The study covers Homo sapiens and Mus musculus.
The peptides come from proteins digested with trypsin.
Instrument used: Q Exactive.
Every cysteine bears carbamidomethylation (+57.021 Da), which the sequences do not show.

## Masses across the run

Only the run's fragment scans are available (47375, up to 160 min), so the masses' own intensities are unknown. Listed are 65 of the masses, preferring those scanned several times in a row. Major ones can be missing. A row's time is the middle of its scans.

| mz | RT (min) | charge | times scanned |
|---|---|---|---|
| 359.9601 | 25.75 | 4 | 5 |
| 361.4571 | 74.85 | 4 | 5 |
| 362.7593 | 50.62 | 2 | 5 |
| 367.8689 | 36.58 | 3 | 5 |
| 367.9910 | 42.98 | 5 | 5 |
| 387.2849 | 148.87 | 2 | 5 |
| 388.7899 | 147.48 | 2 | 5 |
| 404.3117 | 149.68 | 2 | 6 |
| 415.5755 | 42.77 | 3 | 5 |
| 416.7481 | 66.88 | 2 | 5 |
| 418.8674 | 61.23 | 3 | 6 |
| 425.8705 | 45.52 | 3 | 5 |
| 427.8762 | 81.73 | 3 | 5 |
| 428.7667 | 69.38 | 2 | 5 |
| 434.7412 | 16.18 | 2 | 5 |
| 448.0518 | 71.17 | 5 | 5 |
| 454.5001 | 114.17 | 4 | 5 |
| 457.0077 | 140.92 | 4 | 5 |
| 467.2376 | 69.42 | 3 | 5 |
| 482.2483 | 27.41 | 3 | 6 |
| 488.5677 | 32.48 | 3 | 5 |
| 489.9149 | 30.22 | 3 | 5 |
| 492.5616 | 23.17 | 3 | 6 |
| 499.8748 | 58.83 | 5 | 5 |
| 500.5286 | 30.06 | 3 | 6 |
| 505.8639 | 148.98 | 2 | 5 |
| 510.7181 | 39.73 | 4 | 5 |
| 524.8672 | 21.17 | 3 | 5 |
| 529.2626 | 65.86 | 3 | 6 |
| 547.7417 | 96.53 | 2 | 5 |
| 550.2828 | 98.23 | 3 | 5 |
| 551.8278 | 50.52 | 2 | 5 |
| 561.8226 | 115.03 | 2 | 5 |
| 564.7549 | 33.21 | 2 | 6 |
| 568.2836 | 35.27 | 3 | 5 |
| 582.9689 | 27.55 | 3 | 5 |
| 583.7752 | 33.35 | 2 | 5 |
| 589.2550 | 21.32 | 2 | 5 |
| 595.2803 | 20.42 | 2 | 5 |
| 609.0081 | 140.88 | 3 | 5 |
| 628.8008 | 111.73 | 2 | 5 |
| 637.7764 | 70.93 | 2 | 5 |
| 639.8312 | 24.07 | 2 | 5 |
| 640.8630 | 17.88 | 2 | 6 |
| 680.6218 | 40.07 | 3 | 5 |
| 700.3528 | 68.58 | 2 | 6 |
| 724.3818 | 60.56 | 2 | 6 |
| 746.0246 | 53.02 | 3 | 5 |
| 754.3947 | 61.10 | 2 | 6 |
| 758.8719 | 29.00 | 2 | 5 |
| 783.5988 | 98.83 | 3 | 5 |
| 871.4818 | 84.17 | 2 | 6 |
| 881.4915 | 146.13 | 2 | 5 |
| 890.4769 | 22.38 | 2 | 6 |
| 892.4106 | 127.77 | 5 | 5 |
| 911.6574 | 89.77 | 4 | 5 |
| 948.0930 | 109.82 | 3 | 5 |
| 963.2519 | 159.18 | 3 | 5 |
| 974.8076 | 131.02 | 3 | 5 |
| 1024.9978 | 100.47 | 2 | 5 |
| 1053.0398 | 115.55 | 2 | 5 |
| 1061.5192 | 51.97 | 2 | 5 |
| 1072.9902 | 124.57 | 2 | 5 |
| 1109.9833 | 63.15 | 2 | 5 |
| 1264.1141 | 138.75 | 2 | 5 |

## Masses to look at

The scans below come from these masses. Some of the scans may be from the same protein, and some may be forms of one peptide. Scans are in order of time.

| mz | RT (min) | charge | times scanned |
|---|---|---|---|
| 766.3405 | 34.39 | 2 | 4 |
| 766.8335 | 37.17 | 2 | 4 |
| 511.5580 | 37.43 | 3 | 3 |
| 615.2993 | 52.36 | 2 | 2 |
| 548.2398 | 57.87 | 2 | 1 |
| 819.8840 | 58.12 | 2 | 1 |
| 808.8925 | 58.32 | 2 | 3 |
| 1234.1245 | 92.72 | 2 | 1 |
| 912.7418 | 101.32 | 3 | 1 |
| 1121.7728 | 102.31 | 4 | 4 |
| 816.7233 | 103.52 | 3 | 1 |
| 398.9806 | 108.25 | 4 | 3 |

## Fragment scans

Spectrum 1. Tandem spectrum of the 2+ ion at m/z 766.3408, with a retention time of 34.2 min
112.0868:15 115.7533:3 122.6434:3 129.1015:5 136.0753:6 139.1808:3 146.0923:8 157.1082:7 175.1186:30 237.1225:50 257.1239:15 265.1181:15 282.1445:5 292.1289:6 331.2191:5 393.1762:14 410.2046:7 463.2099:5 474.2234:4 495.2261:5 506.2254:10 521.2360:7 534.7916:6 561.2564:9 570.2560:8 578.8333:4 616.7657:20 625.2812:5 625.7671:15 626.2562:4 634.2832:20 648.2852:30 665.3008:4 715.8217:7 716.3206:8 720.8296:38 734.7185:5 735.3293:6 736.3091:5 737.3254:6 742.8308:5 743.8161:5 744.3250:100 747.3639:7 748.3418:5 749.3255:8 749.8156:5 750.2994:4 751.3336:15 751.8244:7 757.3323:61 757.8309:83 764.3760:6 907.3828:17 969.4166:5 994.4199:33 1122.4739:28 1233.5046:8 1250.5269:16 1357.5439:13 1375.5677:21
Peak assignments: {"y1 +R": 175.1186, "y2 +R": 331.2191, "y6": 764.3760, "y8^2 +SC": 506.2254, "y9^2 +Q": 570.2560, "y10^2 +Q": 634.2832, "y11^2 +Y": 715.8217, "b2 +TY": 265.1181, "b3 +Q": 393.1762, "b4 +Q": 521.2360, "y1-18": 157.1082, "y3-17": 474.2234, "y4-17": 561.2564, "y5-17": 648.2852, "y7-17": 907.3828, "y8-17": 994.4199, "y9-17": 1122.4739, "y10-17": 1250.5269, "y10-18^2": 625.2812, "y10-17^2": 625.7671, "a2": 237.1225, "prec-18^2": 757.3323, "prec-17^2": 757.8309, "int(QQ)": 257.1239, "int(YQ)": 292.1289, "immonium R-17": 112.0868, "immonium Y": 136.0753, "y11^2 M+1": 716.3206}
Assignment: TYQQSCVSSCRR, 99%
Source protein: Keratin-associated protein 11-1 (KRTAP11-1, Q8IUC1, Homo sapiens) (or a close relative), a common contaminant

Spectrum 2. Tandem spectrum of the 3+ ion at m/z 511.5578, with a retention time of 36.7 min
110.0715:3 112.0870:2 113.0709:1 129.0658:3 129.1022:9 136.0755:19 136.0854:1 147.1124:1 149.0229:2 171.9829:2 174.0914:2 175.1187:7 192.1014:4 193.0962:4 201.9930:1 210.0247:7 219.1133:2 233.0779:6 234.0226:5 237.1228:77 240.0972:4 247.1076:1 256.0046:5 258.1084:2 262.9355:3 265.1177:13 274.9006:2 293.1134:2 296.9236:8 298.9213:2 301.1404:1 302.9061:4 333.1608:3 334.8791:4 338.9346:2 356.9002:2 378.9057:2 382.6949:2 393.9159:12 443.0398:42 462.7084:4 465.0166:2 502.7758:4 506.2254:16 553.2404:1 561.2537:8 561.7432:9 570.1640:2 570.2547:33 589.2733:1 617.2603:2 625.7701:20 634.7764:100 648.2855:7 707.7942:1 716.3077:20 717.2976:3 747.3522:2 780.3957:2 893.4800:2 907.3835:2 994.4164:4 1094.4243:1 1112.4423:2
Compared with scan 1, the neutral mass is about 0.98 Da heavier. Shared peaks include that scan's b2, y1, y8^2 and y9^2. Moved by the same mass, divided by the ion's charge: scan 1's y10^2 to 634.7764, y11^2 to 716.3077.
Peak assignments: {"y1 +R": 175.1187, "y5^2": 333.1608, "y6^2 +V": 382.6949, "y7^2 +C": 462.7084, "y8^2 +S": 506.2254, "y9^2 +Q": 570.2547, "y10^2 +Q(deam)": 634.7764, "y11^2 +Y": 716.3077, "b2 +TY": 265.1177, "y4-17": 561.2537, "y5-17": 648.2855, "y6-17": 747.3522, "y7-17": 907.3835, "y8-17": 994.4164, "y9-17^2": 561.7432, "y10-18^2": 625.7701, "y11-17^2": 707.7942, "b2-18": 247.1076, "a2": 237.1228, "int(Q(deam)Q)": 258.1084, "int(YQ(deam))": 293.1134, "immonium R-17": 112.0870, "immonium Y": 136.0755}
Assignment: TYQ(deam)QSCVSSCRR, 98%
Source protein: Keratin-associated protein 11-1 (KRTAP11-1, Q8IUC1, Homo sapiens) (or a close relative), a common contaminant

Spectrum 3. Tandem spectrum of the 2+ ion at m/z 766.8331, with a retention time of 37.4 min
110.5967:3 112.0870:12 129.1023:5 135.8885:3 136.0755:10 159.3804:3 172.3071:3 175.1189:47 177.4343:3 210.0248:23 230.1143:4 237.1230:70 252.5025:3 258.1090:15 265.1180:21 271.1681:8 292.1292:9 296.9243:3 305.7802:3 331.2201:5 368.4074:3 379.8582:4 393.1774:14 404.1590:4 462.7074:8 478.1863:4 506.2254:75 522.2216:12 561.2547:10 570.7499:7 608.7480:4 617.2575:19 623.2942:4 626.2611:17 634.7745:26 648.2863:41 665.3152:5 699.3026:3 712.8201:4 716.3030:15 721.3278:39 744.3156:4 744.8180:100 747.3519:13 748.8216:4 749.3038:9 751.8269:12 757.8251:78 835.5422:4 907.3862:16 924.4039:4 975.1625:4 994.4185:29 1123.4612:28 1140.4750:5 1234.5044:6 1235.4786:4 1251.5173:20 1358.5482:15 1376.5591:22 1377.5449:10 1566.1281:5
Same neutral mass as scan 2, at another charge. A modification may sit on another residue here, which would move the fragments between the two sites. Shared peaks include scan 2's b2, y1, y7^2, y8^2, y10^2 and y11^2.
Peak assignments: {"y1 +R": 175.1189, "y2 +R": 331.2201, "y5 +SSC": 665.3152, "y7 +CV": 924.4039, "y7^2": 462.7074, "y8^2 +S": 506.2254, "y9 +Q(deam)": 1140.4750, "y9^2": 570.7499, "y10^2 +Q": 634.7745, "y11^2 +Y": 716.3030, "b2 +TY": 265.1180, "b3 +Q": 393.1774, "b4 +Q(deam)": 522.2216, "b11": 1358.5482, "y4-17": 561.2547, "y5-17": 648.2863, "y6-17": 747.3519, "y7-17": 907.3862, "y8-17": 994.4185, "y9-17": 1123.4612, "y10-17": 1251.5173, "y10-17^2": 626.2611, "a2": 237.1230, "prec-18^2": 757.8251, "int(QQ(deam)-28)": 230.1143, "int(QQ(deam))": 258.1090, "int(YQ)": 292.1292, "immonium R-17": 112.0870, "immonium Y": 136.0755}
Assignment: TYQQ(deam)SCVSSCRR, 99%
Source protein: Keratin-associated protein 11-1 (KRTAP11-1, Q8IUC1, Homo sapiens) (or a close relative), a common contaminant

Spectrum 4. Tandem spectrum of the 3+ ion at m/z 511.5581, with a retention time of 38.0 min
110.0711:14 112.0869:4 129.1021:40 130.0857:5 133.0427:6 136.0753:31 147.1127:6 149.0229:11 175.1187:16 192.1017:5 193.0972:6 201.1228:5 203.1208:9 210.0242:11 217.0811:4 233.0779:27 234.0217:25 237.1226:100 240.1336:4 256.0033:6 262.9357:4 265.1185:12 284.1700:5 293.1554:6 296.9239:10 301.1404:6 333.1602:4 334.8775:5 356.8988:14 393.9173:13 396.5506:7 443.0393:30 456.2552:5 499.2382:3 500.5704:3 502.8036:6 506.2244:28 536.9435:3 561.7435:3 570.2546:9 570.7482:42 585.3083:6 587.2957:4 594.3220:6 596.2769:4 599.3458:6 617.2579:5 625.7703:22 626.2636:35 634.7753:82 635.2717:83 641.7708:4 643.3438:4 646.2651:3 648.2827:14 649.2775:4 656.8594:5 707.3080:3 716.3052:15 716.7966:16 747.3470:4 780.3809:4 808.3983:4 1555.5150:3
The same neutral mass as scan 3, in a different charge state. Shared peaks include that scan's b2, y1, y8^2, y9^2, y10^2 and y11^2.
Peak assignments: {"y1 +R": 175.1187, "y5^2": 333.1602, "y8^2 +SCV": 506.2244, "y9^2 +Q(deam)": 570.7482, "y10^2 +Q": 634.7753, "y11^2 +Y": 716.3052, "b2 +TY": 265.1185, "y5-17": 648.2827, "y6-17": 747.3470, "y9-18^2": 561.7435, "y10-18^2": 625.7703, "y10-17^2": 626.2636, "y11-18^2": 707.3080, "a2": 237.1226, "int(Q(deam)S)": 217.0811, "immonium R-17": 112.0869, "immonium C(cam)": 133.0427, "immonium Y": 136.0753, "y10^2 M+1": 635.2717}
Assignment: TYQQ(deam)SCVSSCRR, 75%; or TYQ(deam)QSCVSSCRR, 25%
Localization is not certain.
Source protein: Keratin-associated protein 11-1 (KRTAP11-1, Q8IUC1, Homo sapiens) (or a close relative), a common contaminant

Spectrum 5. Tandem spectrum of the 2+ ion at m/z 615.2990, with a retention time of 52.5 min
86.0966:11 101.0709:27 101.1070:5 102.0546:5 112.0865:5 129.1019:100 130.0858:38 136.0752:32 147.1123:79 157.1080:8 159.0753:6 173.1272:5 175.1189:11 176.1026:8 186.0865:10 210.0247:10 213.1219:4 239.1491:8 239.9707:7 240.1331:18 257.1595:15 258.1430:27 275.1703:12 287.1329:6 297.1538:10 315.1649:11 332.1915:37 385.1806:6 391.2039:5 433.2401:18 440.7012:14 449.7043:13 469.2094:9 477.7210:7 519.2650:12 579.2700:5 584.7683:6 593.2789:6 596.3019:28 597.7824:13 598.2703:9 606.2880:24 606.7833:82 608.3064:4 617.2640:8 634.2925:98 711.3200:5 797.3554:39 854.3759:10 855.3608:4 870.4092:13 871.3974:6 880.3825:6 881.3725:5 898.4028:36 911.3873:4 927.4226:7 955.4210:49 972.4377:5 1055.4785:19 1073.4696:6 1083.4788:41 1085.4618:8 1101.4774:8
Peak assignments: {"y1 +K": 147.1123, "y2 +Q": 275.1703, "y3 +G": 332.1915, "y4 +T": 433.2401, "y5 +Y": 596.3019, "b3 +RSF": 391.2039, "b4 +Q": 519.2650, "b5 +D": 634.2925, "b6 +Y": 797.3554, "b7 +T": 898.4028, "b7^2": 449.7043, "b8 +G": 955.4210, "b9 +Q": 1083.4788, "y1-18": 129.1019, "y1-17": 130.0858, "y2-18": 257.1595, "y2-17": 258.1430, "y3-17": 315.1649, "y5-17": 579.2700, "y9-18": 1055.4785, "b5-17": 617.2640, "b7-17": 881.3725, "b7-18^2": 440.7012, "b8-18^2": 469.2094, "a7": 870.4092, "a8": 927.4226, "prec-18^2": 606.2880, "prec-17^2": 606.7833, "int(TG)": 159.0753, "int(GQ)": 186.0865, "int(TGQ)": 287.1329, "immonium Q": 101.0709, "immonium K": 101.1070, "immonium R-17": 112.0865, "immonium Y": 136.0752}
Assignment: RSFQDYTGQK, 99%
Source protein: Zinc finger CCHC domain-containing protein 17 (ZCCHC17, Q9NP64, Homo sapiens)

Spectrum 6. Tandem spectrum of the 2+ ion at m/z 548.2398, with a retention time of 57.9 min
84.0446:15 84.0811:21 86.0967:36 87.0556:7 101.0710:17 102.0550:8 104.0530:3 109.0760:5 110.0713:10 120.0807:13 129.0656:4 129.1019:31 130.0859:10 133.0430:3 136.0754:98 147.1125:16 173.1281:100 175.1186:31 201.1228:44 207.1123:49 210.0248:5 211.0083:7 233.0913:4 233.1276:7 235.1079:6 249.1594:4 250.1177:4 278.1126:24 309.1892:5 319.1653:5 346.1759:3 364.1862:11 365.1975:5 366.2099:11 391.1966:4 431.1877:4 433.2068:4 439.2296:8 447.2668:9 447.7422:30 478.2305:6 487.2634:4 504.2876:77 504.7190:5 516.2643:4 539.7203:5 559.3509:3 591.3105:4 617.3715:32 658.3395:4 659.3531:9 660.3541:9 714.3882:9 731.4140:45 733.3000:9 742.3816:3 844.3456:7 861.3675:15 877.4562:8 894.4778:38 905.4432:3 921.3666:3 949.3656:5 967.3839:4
Peak assignments: {"y1 +K": 147.1125, "y6": 733.3000, "y7 +Q": 861.3675, "y7^2": 431.1877, "y8^2 +F": 504.7190, "b2 +SF": 235.1079, "b8": 949.3656, "y1-18": 129.1019, "y1-17": 130.0859, "y7-17": 844.3456, "a2": 207.1123, "a8": 921.3666, "prec-17^2": 539.7203, "immonium Q-17": 84.0446, "immonium K-17": 84.0811, "immonium Q": 101.0710, "immonium F": 120.0807, "immonium Y": 136.0754}
Assignment: SFQDYTGQK, carrying a sodium ion in place of a proton (+21.982 Da) at an undetermined site, 40%; or other, 60%
Source protein: Zinc finger CCHC domain-containing protein 17 (ZCCHC17, Q9NP64, Homo sapiens), if the peptide is right

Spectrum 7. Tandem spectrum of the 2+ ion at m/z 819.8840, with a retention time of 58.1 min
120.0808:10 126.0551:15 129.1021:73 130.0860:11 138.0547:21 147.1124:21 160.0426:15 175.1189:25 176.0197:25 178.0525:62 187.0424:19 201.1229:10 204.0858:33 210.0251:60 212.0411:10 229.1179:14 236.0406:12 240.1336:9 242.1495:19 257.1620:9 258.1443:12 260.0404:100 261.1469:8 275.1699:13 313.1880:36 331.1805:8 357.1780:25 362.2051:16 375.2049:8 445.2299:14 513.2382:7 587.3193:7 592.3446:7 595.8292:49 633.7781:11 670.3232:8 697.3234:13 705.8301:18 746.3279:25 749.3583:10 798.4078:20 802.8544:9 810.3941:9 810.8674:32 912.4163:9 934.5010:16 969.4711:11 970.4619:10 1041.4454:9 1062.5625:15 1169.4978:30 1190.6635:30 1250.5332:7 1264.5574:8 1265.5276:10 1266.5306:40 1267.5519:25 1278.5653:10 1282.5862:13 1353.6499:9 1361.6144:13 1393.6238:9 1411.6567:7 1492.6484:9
Peak assignments: {"y1 +K": 147.1124, "y2 +Q": 275.1699, "y3 +S": 362.2051, "y4 +E(na)": 513.2382, "y8": 912.4163, "y9 +E": 1041.4454, "y11 +GA": 1169.4978, "y12 +L": 1282.5862, "y13^2 +Q": 705.8301, "b2 +VE": 229.1179, "b3 +Q": 357.1780, "b14": 1492.6484, "y1-18": 129.1021, "y1-17": 130.0860, "y2-18": 257.1620, "y2-17": 258.1443, "y12-18": 1264.5574, "y13-17": 1393.6238, "y13-17^2": 697.3234, "a2": 201.1229, "prec-18^2": 810.8674, "int(LGA)": 242.1495}
Assignment: VEQLGAEGNVEESQK + a sodium ion in place of a proton (+21.982 Da) (site open), 90%
Source protein: Putative RNA-binding protein Luc7-like 2 (LUC7L2, Q9Y383, Homo sapiens)

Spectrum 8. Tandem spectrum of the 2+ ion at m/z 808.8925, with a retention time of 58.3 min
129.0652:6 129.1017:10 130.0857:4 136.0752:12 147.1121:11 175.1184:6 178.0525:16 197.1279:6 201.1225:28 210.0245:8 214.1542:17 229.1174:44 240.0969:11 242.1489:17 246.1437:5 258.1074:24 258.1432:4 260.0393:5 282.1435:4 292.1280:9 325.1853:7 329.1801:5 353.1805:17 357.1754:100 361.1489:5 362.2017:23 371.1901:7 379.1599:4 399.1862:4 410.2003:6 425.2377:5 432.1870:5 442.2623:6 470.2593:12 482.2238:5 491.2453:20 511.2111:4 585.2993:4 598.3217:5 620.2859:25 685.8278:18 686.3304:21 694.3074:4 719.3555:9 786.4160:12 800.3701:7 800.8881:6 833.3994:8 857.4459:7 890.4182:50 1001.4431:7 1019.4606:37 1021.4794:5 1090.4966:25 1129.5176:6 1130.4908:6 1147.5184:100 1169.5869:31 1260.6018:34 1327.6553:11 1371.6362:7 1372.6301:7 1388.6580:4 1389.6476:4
Against scan 7, the neutral mass is about 21.98 Da lighter. Recurring here: scan 7's b2, b3, y1 and y3. Moved by the same mass: scan 7's y4 to 491.2453, y8 to 890.4182, y9 to 1019.4606, y11 to 1147.5184, y12 to 1260.6018.
Peak assignments: {"y1 +K": 147.1121, "y3 +SQ": 362.2017, "y4 +E": 491.2453, "y5 +E": 620.2859, "y6 +V": 719.3555, "y7 +N": 833.3994, "y8 +G": 890.4182, "y9 +E": 1019.4606, "y10 +A": 1090.4966, "y11 +G": 1147.5184, "y12 +L": 1260.6018, "y13 +Q": 1388.6580, "b2 +VE": 229.1174, "b3 +Q": 357.1754, "b4 +L": 470.2593, "b6 +GA": 598.3217, "y1-18": 129.1017, "y1-17": 130.0857, "y2-17": 258.1432, "y9-18": 1001.4431, "y11-18": 1129.5176, "y11-17": 1130.4908, "y13-17": 1371.6362, "y13-18^2": 685.8278, "a2": 201.1225, "a3": 329.1801, "a4": 442.2623, "prec-17^2": 800.3701, "int(GA)": 129.0652, "int(QL-28)": 214.1542, "int(EQ-18)": 240.0969, "int(QL)": 242.1489, "int(EQ)": 258.1074, "int(EQL-18)": 353.1805, "int(EQL)": 371.1901, "y13-18^2 M+1": 686.3304, "y13-17 M+1": 1372.6301}
Assignment: VEQLGAEGNVEESQK, 99%
Source protein: Putative RNA-binding protein Luc7-like 2 (LUC7L2, Q9Y383, Homo sapiens)

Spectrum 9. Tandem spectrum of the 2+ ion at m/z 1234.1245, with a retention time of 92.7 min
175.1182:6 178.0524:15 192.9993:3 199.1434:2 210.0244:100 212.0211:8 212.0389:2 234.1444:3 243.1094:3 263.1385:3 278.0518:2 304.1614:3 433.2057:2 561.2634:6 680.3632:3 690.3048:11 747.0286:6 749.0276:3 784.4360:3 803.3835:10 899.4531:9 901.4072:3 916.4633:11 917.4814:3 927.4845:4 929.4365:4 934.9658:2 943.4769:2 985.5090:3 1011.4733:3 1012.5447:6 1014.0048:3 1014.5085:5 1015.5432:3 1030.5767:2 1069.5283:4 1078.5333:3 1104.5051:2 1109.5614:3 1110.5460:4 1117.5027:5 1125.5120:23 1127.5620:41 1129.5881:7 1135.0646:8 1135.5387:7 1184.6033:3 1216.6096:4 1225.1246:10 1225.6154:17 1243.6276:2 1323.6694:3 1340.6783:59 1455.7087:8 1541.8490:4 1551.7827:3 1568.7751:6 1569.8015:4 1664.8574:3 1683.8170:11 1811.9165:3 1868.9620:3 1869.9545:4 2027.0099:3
Peak assignments: {"y1 +R": 175.1182, "y2 +E": 304.1614, "y3 +E": 433.2057, "y4 +Q": 561.2634, "y5 +E": 690.3048, "y6 +I": 803.3835, "y7 +I": 916.4633, "y8 +V": 1015.5432, "y9 +N": 1129.5881, "y10 +N": 1243.6276, "y11 +P": 1340.6783, "y12 +D": 1455.7087, "y13 +L": 1568.7751, "y14 +D": 1683.8170, "y15 +K": 1811.9165, "y16 +G": 1868.9620, "y16^2": 934.9658, "y17^2 +T": 985.5090, "y18 +G": 2027.0099, "y18^2": 1014.0048, "y20^2 +NQ": 1135.0646, "y21^2 +V": 1184.6033, "b2 +VV": 199.1434, "b8": 784.4360, "b9 +D": 899.4531, "b10 +L": 1012.5447, "b11 +D": 1127.5620, "b15": 1551.7827, "b16 +I": 1664.8574, "y11-17": 1323.6694, "y19-17^2": 1069.5283, "b11-18": 1109.5614, "b11-17": 1110.5460, "prec-18^2": 1225.1246, "prec-17^2": 1225.6154, "int(NQ)": 243.1094, "y18^2 M+1": 1014.5085, "y16 M+1": 1869.9545}
Assignment: VVNQGTGKDLDPNNVIIEQEER, 99%
Source protein: Zinc finger CCHC domain-containing protein 17 (ZCCHC17, Q9NP64, Homo sapiens)

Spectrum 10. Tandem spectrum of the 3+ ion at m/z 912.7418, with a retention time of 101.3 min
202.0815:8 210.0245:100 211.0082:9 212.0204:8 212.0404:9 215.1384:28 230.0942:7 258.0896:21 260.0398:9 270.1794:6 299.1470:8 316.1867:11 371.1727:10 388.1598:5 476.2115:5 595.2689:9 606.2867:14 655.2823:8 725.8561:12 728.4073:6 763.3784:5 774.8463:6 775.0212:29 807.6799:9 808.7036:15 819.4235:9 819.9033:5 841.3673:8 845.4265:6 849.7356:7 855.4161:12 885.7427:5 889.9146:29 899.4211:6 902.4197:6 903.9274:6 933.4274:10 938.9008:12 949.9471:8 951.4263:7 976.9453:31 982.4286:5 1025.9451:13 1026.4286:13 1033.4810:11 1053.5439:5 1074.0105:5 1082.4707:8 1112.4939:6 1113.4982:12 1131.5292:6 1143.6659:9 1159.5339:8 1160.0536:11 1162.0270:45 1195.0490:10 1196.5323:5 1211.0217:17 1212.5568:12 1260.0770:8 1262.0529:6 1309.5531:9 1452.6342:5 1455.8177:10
Peak assignments: {"y4": 595.2689, "y7 +PCV": 951.4263, "y7^2": 476.2115, "y10 +PCT": 1309.5531, "y10^2": 655.2823, "y13^2 +PAA": 774.8463, "y16^2 +PCA": 938.9008, "y17^2 +S": 982.4286, "y18^2 +S": 1025.9451, "y19^2 +I": 1082.4707, "y21^2 +PC": 1211.0217, "y21^3": 807.6799, "y22^3 +T": 841.3673, "b2 +TI": 215.1384, "b3 +T": 316.1867, "y7-18": 933.4274, "y10-98^2": 606.2867, "y13-98^2": 725.8561, "y16-98^2": 889.9146, "y18-98^2": 976.9453, "y19-98^2": 1033.4810, "y20-98^2": 1113.4982, "y21-98^2": 1162.0270, "y22-98^2": 1212.5568, "int(PC-28)": 230.0942, "int(PC)": 258.0896, "int(PCI)": 371.1727}
Assignment: TITPCISSPCAPAAPCTPCVPRS(ph)R, 85%; or other, 15%

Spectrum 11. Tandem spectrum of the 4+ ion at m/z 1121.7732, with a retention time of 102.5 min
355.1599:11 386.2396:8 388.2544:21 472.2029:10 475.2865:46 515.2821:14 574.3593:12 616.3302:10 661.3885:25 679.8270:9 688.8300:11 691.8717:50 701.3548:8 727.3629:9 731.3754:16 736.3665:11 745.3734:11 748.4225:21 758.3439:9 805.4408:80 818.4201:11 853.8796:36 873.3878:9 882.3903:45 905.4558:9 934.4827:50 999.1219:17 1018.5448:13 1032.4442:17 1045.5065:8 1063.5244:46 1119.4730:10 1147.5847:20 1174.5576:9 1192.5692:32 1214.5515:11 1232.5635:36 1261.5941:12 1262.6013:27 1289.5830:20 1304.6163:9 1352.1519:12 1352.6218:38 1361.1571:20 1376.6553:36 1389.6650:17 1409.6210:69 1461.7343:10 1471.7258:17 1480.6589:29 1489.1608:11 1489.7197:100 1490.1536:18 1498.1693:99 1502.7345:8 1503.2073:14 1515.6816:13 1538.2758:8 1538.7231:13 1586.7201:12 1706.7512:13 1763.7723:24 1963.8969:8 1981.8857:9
Peak assignments: -
Assignment: no reliable match

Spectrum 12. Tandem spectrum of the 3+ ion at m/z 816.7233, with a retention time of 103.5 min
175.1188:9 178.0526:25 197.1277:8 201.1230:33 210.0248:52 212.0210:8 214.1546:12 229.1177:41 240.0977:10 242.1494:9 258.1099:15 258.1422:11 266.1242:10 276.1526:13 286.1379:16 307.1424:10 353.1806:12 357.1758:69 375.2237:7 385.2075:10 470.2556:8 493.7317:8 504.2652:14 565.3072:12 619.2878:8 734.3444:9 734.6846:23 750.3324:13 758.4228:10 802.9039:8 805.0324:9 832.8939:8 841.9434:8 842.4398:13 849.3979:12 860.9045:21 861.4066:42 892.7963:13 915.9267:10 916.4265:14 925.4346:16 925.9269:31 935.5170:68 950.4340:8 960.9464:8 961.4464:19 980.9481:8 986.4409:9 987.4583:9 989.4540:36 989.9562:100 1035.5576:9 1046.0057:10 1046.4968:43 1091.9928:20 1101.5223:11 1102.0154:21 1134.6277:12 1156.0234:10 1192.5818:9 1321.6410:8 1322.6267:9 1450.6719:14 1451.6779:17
Peak assignments: {"y2 +EK": 276.1526, "y3 +V": 375.2237, "y4 +E": 504.2652, "y5 +D": 619.2878, "y6 +M": 750.3324, "y7 +V": 849.3979, "y10 +SQK": 1192.5818, "y11 +E": 1321.6410, "y12 +E": 1450.6719, "y15^2 +GNV": 860.9045, "y16^2 +E": 925.4346, "y17^2 +A": 960.9464, "y18^2 +G": 989.4540, "y19^2 +L": 1046.0057, "b2 +VE": 229.1177, "b3 +Q": 357.1758, "b4 +L": 470.2556, "y2-18": 258.1422, "y16-18^2": 916.4265, "y18-17^2": 980.9481, "y20-17^2": 1101.5223, "a2": 201.1230, "int(GAE-18)": 240.0977, "int(LGA)": 242.1494, "int(GAE)": 258.1099, "y15^2 M+1": 861.4066, "y17^2 M+1": 961.4464, "y18^2 M+1": 989.9562, "y20-17^2 M+1": 1102.0154, "y12 M+1": 1451.6779}
Assignment: VEQLGAEGNVEESQKVMDEVEK via the M+1 peak, 65%; or VEQLGAEGN(deam)VEESQKVMDEVEK, 20%; or other, 15%
Either deamidation, or the instrument picked a heavier isotope.
Source protein: Putative RNA-binding protein Luc7-like 2 (LUC7L2, Q9Y383, Homo sapiens)

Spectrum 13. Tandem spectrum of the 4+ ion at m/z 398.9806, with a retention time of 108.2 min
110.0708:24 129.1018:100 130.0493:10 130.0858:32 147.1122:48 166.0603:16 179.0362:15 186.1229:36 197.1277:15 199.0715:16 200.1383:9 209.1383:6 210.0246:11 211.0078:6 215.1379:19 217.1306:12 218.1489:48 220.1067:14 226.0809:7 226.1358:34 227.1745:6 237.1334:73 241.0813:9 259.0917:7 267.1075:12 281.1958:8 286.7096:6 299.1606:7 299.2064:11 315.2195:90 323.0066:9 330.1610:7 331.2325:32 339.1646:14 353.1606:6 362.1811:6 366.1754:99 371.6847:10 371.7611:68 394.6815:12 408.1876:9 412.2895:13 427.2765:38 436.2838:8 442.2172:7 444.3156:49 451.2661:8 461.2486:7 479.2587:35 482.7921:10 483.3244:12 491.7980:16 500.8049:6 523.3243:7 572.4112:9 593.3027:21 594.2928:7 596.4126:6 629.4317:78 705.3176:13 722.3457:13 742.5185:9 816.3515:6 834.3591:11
Peak assignments: {"y1 +K": 147.1122, "y2 +A": 218.1489, "y3 +L": 331.2325, "y4 +L": 444.3156, "y5 +K": 572.4112, "y5^2": 286.7096, "y6 +G": 629.4317, "y6^2": 315.2195, "y7 +I": 742.5185, "y7^2": 371.7611, "y8^2 +E": 436.2838, "y9^2 +E": 500.8049, "b2 +VH": 237.1334, "b3 +E": 366.1754, "b4 +L": 479.2587, "b5 +N": 593.3027, "b6 +E": 722.3457, "y1-18": 129.1018, "y1-17": 130.0858, "y2-18": 200.1383, "y8-18^2": 427.2765, "y9-18^2": 491.7980, "b4-18": 461.2486, "b6-17": 705.3176, "b6-17^2": 353.1606, "b7-17": 834.3591, "a2": 209.1383, "a4": 451.2661, "int(GK)": 186.1229, "int(LL)": 227.1745, "int(EE-18)": 241.0813, "int(EE)": 259.0917, "int(HE)": 267.1075, "int(IGK)": 299.2064, "int(IGKL)": 412.2895, "immonium H": 110.0708}
Assignment: VHELNEEIGKLLAK, 99%
Source protein: Putative RNA-binding protein Luc7-like 2 (LUC7L2, Q9Y383, Homo sapiens) (or a close relative)

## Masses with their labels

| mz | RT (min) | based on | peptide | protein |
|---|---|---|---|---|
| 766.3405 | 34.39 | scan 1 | TYQQSCVSSCRR | KRTAP11-1 of Homo sapiens (or a close relative), a contaminant |
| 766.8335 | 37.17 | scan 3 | TYQQ(deam)SCVSSCRR | KRTAP11-1 of Homo sapiens (or a close relative), a contaminant |
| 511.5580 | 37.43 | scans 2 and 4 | TYQ(deam)QSCVSSCRR | KRTAP11-1 of Homo sapiens (or a close relative), a contaminant |
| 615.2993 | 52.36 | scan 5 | RSFQDYTGQK | ZCCHC17 |
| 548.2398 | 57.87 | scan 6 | SFQDYTGQK with a sodium ion in place of a proton (+21.982 Da) (unlocalised) (only a guess) | ZCCHC17, if the peptide is right |
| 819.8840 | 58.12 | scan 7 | VEQLGAEGNVEESQK + a sodium ion in place of a proton (+21.982 Da) (site open) | LUC7L2 |
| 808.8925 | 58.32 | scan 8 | VEQLGAEGNVEESQK | LUC7L2 |
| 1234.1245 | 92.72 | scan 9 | VVNQGTGKDLDPNNVIIEQEER | ZCCHC17 |
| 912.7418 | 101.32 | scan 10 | TITPCISSPCAPAAPCTPCVPRS(ph)R | - |
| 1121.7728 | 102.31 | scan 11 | unknown | - |
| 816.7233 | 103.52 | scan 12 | VEQLGAEGNVEESQKVMDEVEK via the M+1 peak (uncertain) | LUC7L2 |
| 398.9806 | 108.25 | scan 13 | VHELNEEIGKLLAK | LUC7L2 (or a close relative) |

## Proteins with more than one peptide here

- Scans 5 and 9: 2 peptides of Zinc finger CCHC domain-containing protein 17 (ZCCHC17, Q9NP64, Homo sapiens). These scans cover residues 89-110 and 113-122 of its 241 residues. Scan 6 may belong here too.
- Scans 7, 8, 12 and 13: 3 peptides of Putative RNA-binding protein Luc7-like 2 (LUC7L2, Q9Y383, Homo sapiens). These scans cover residues 126-161 of its 392 residues. 1 of the peptides could also come from a close relative.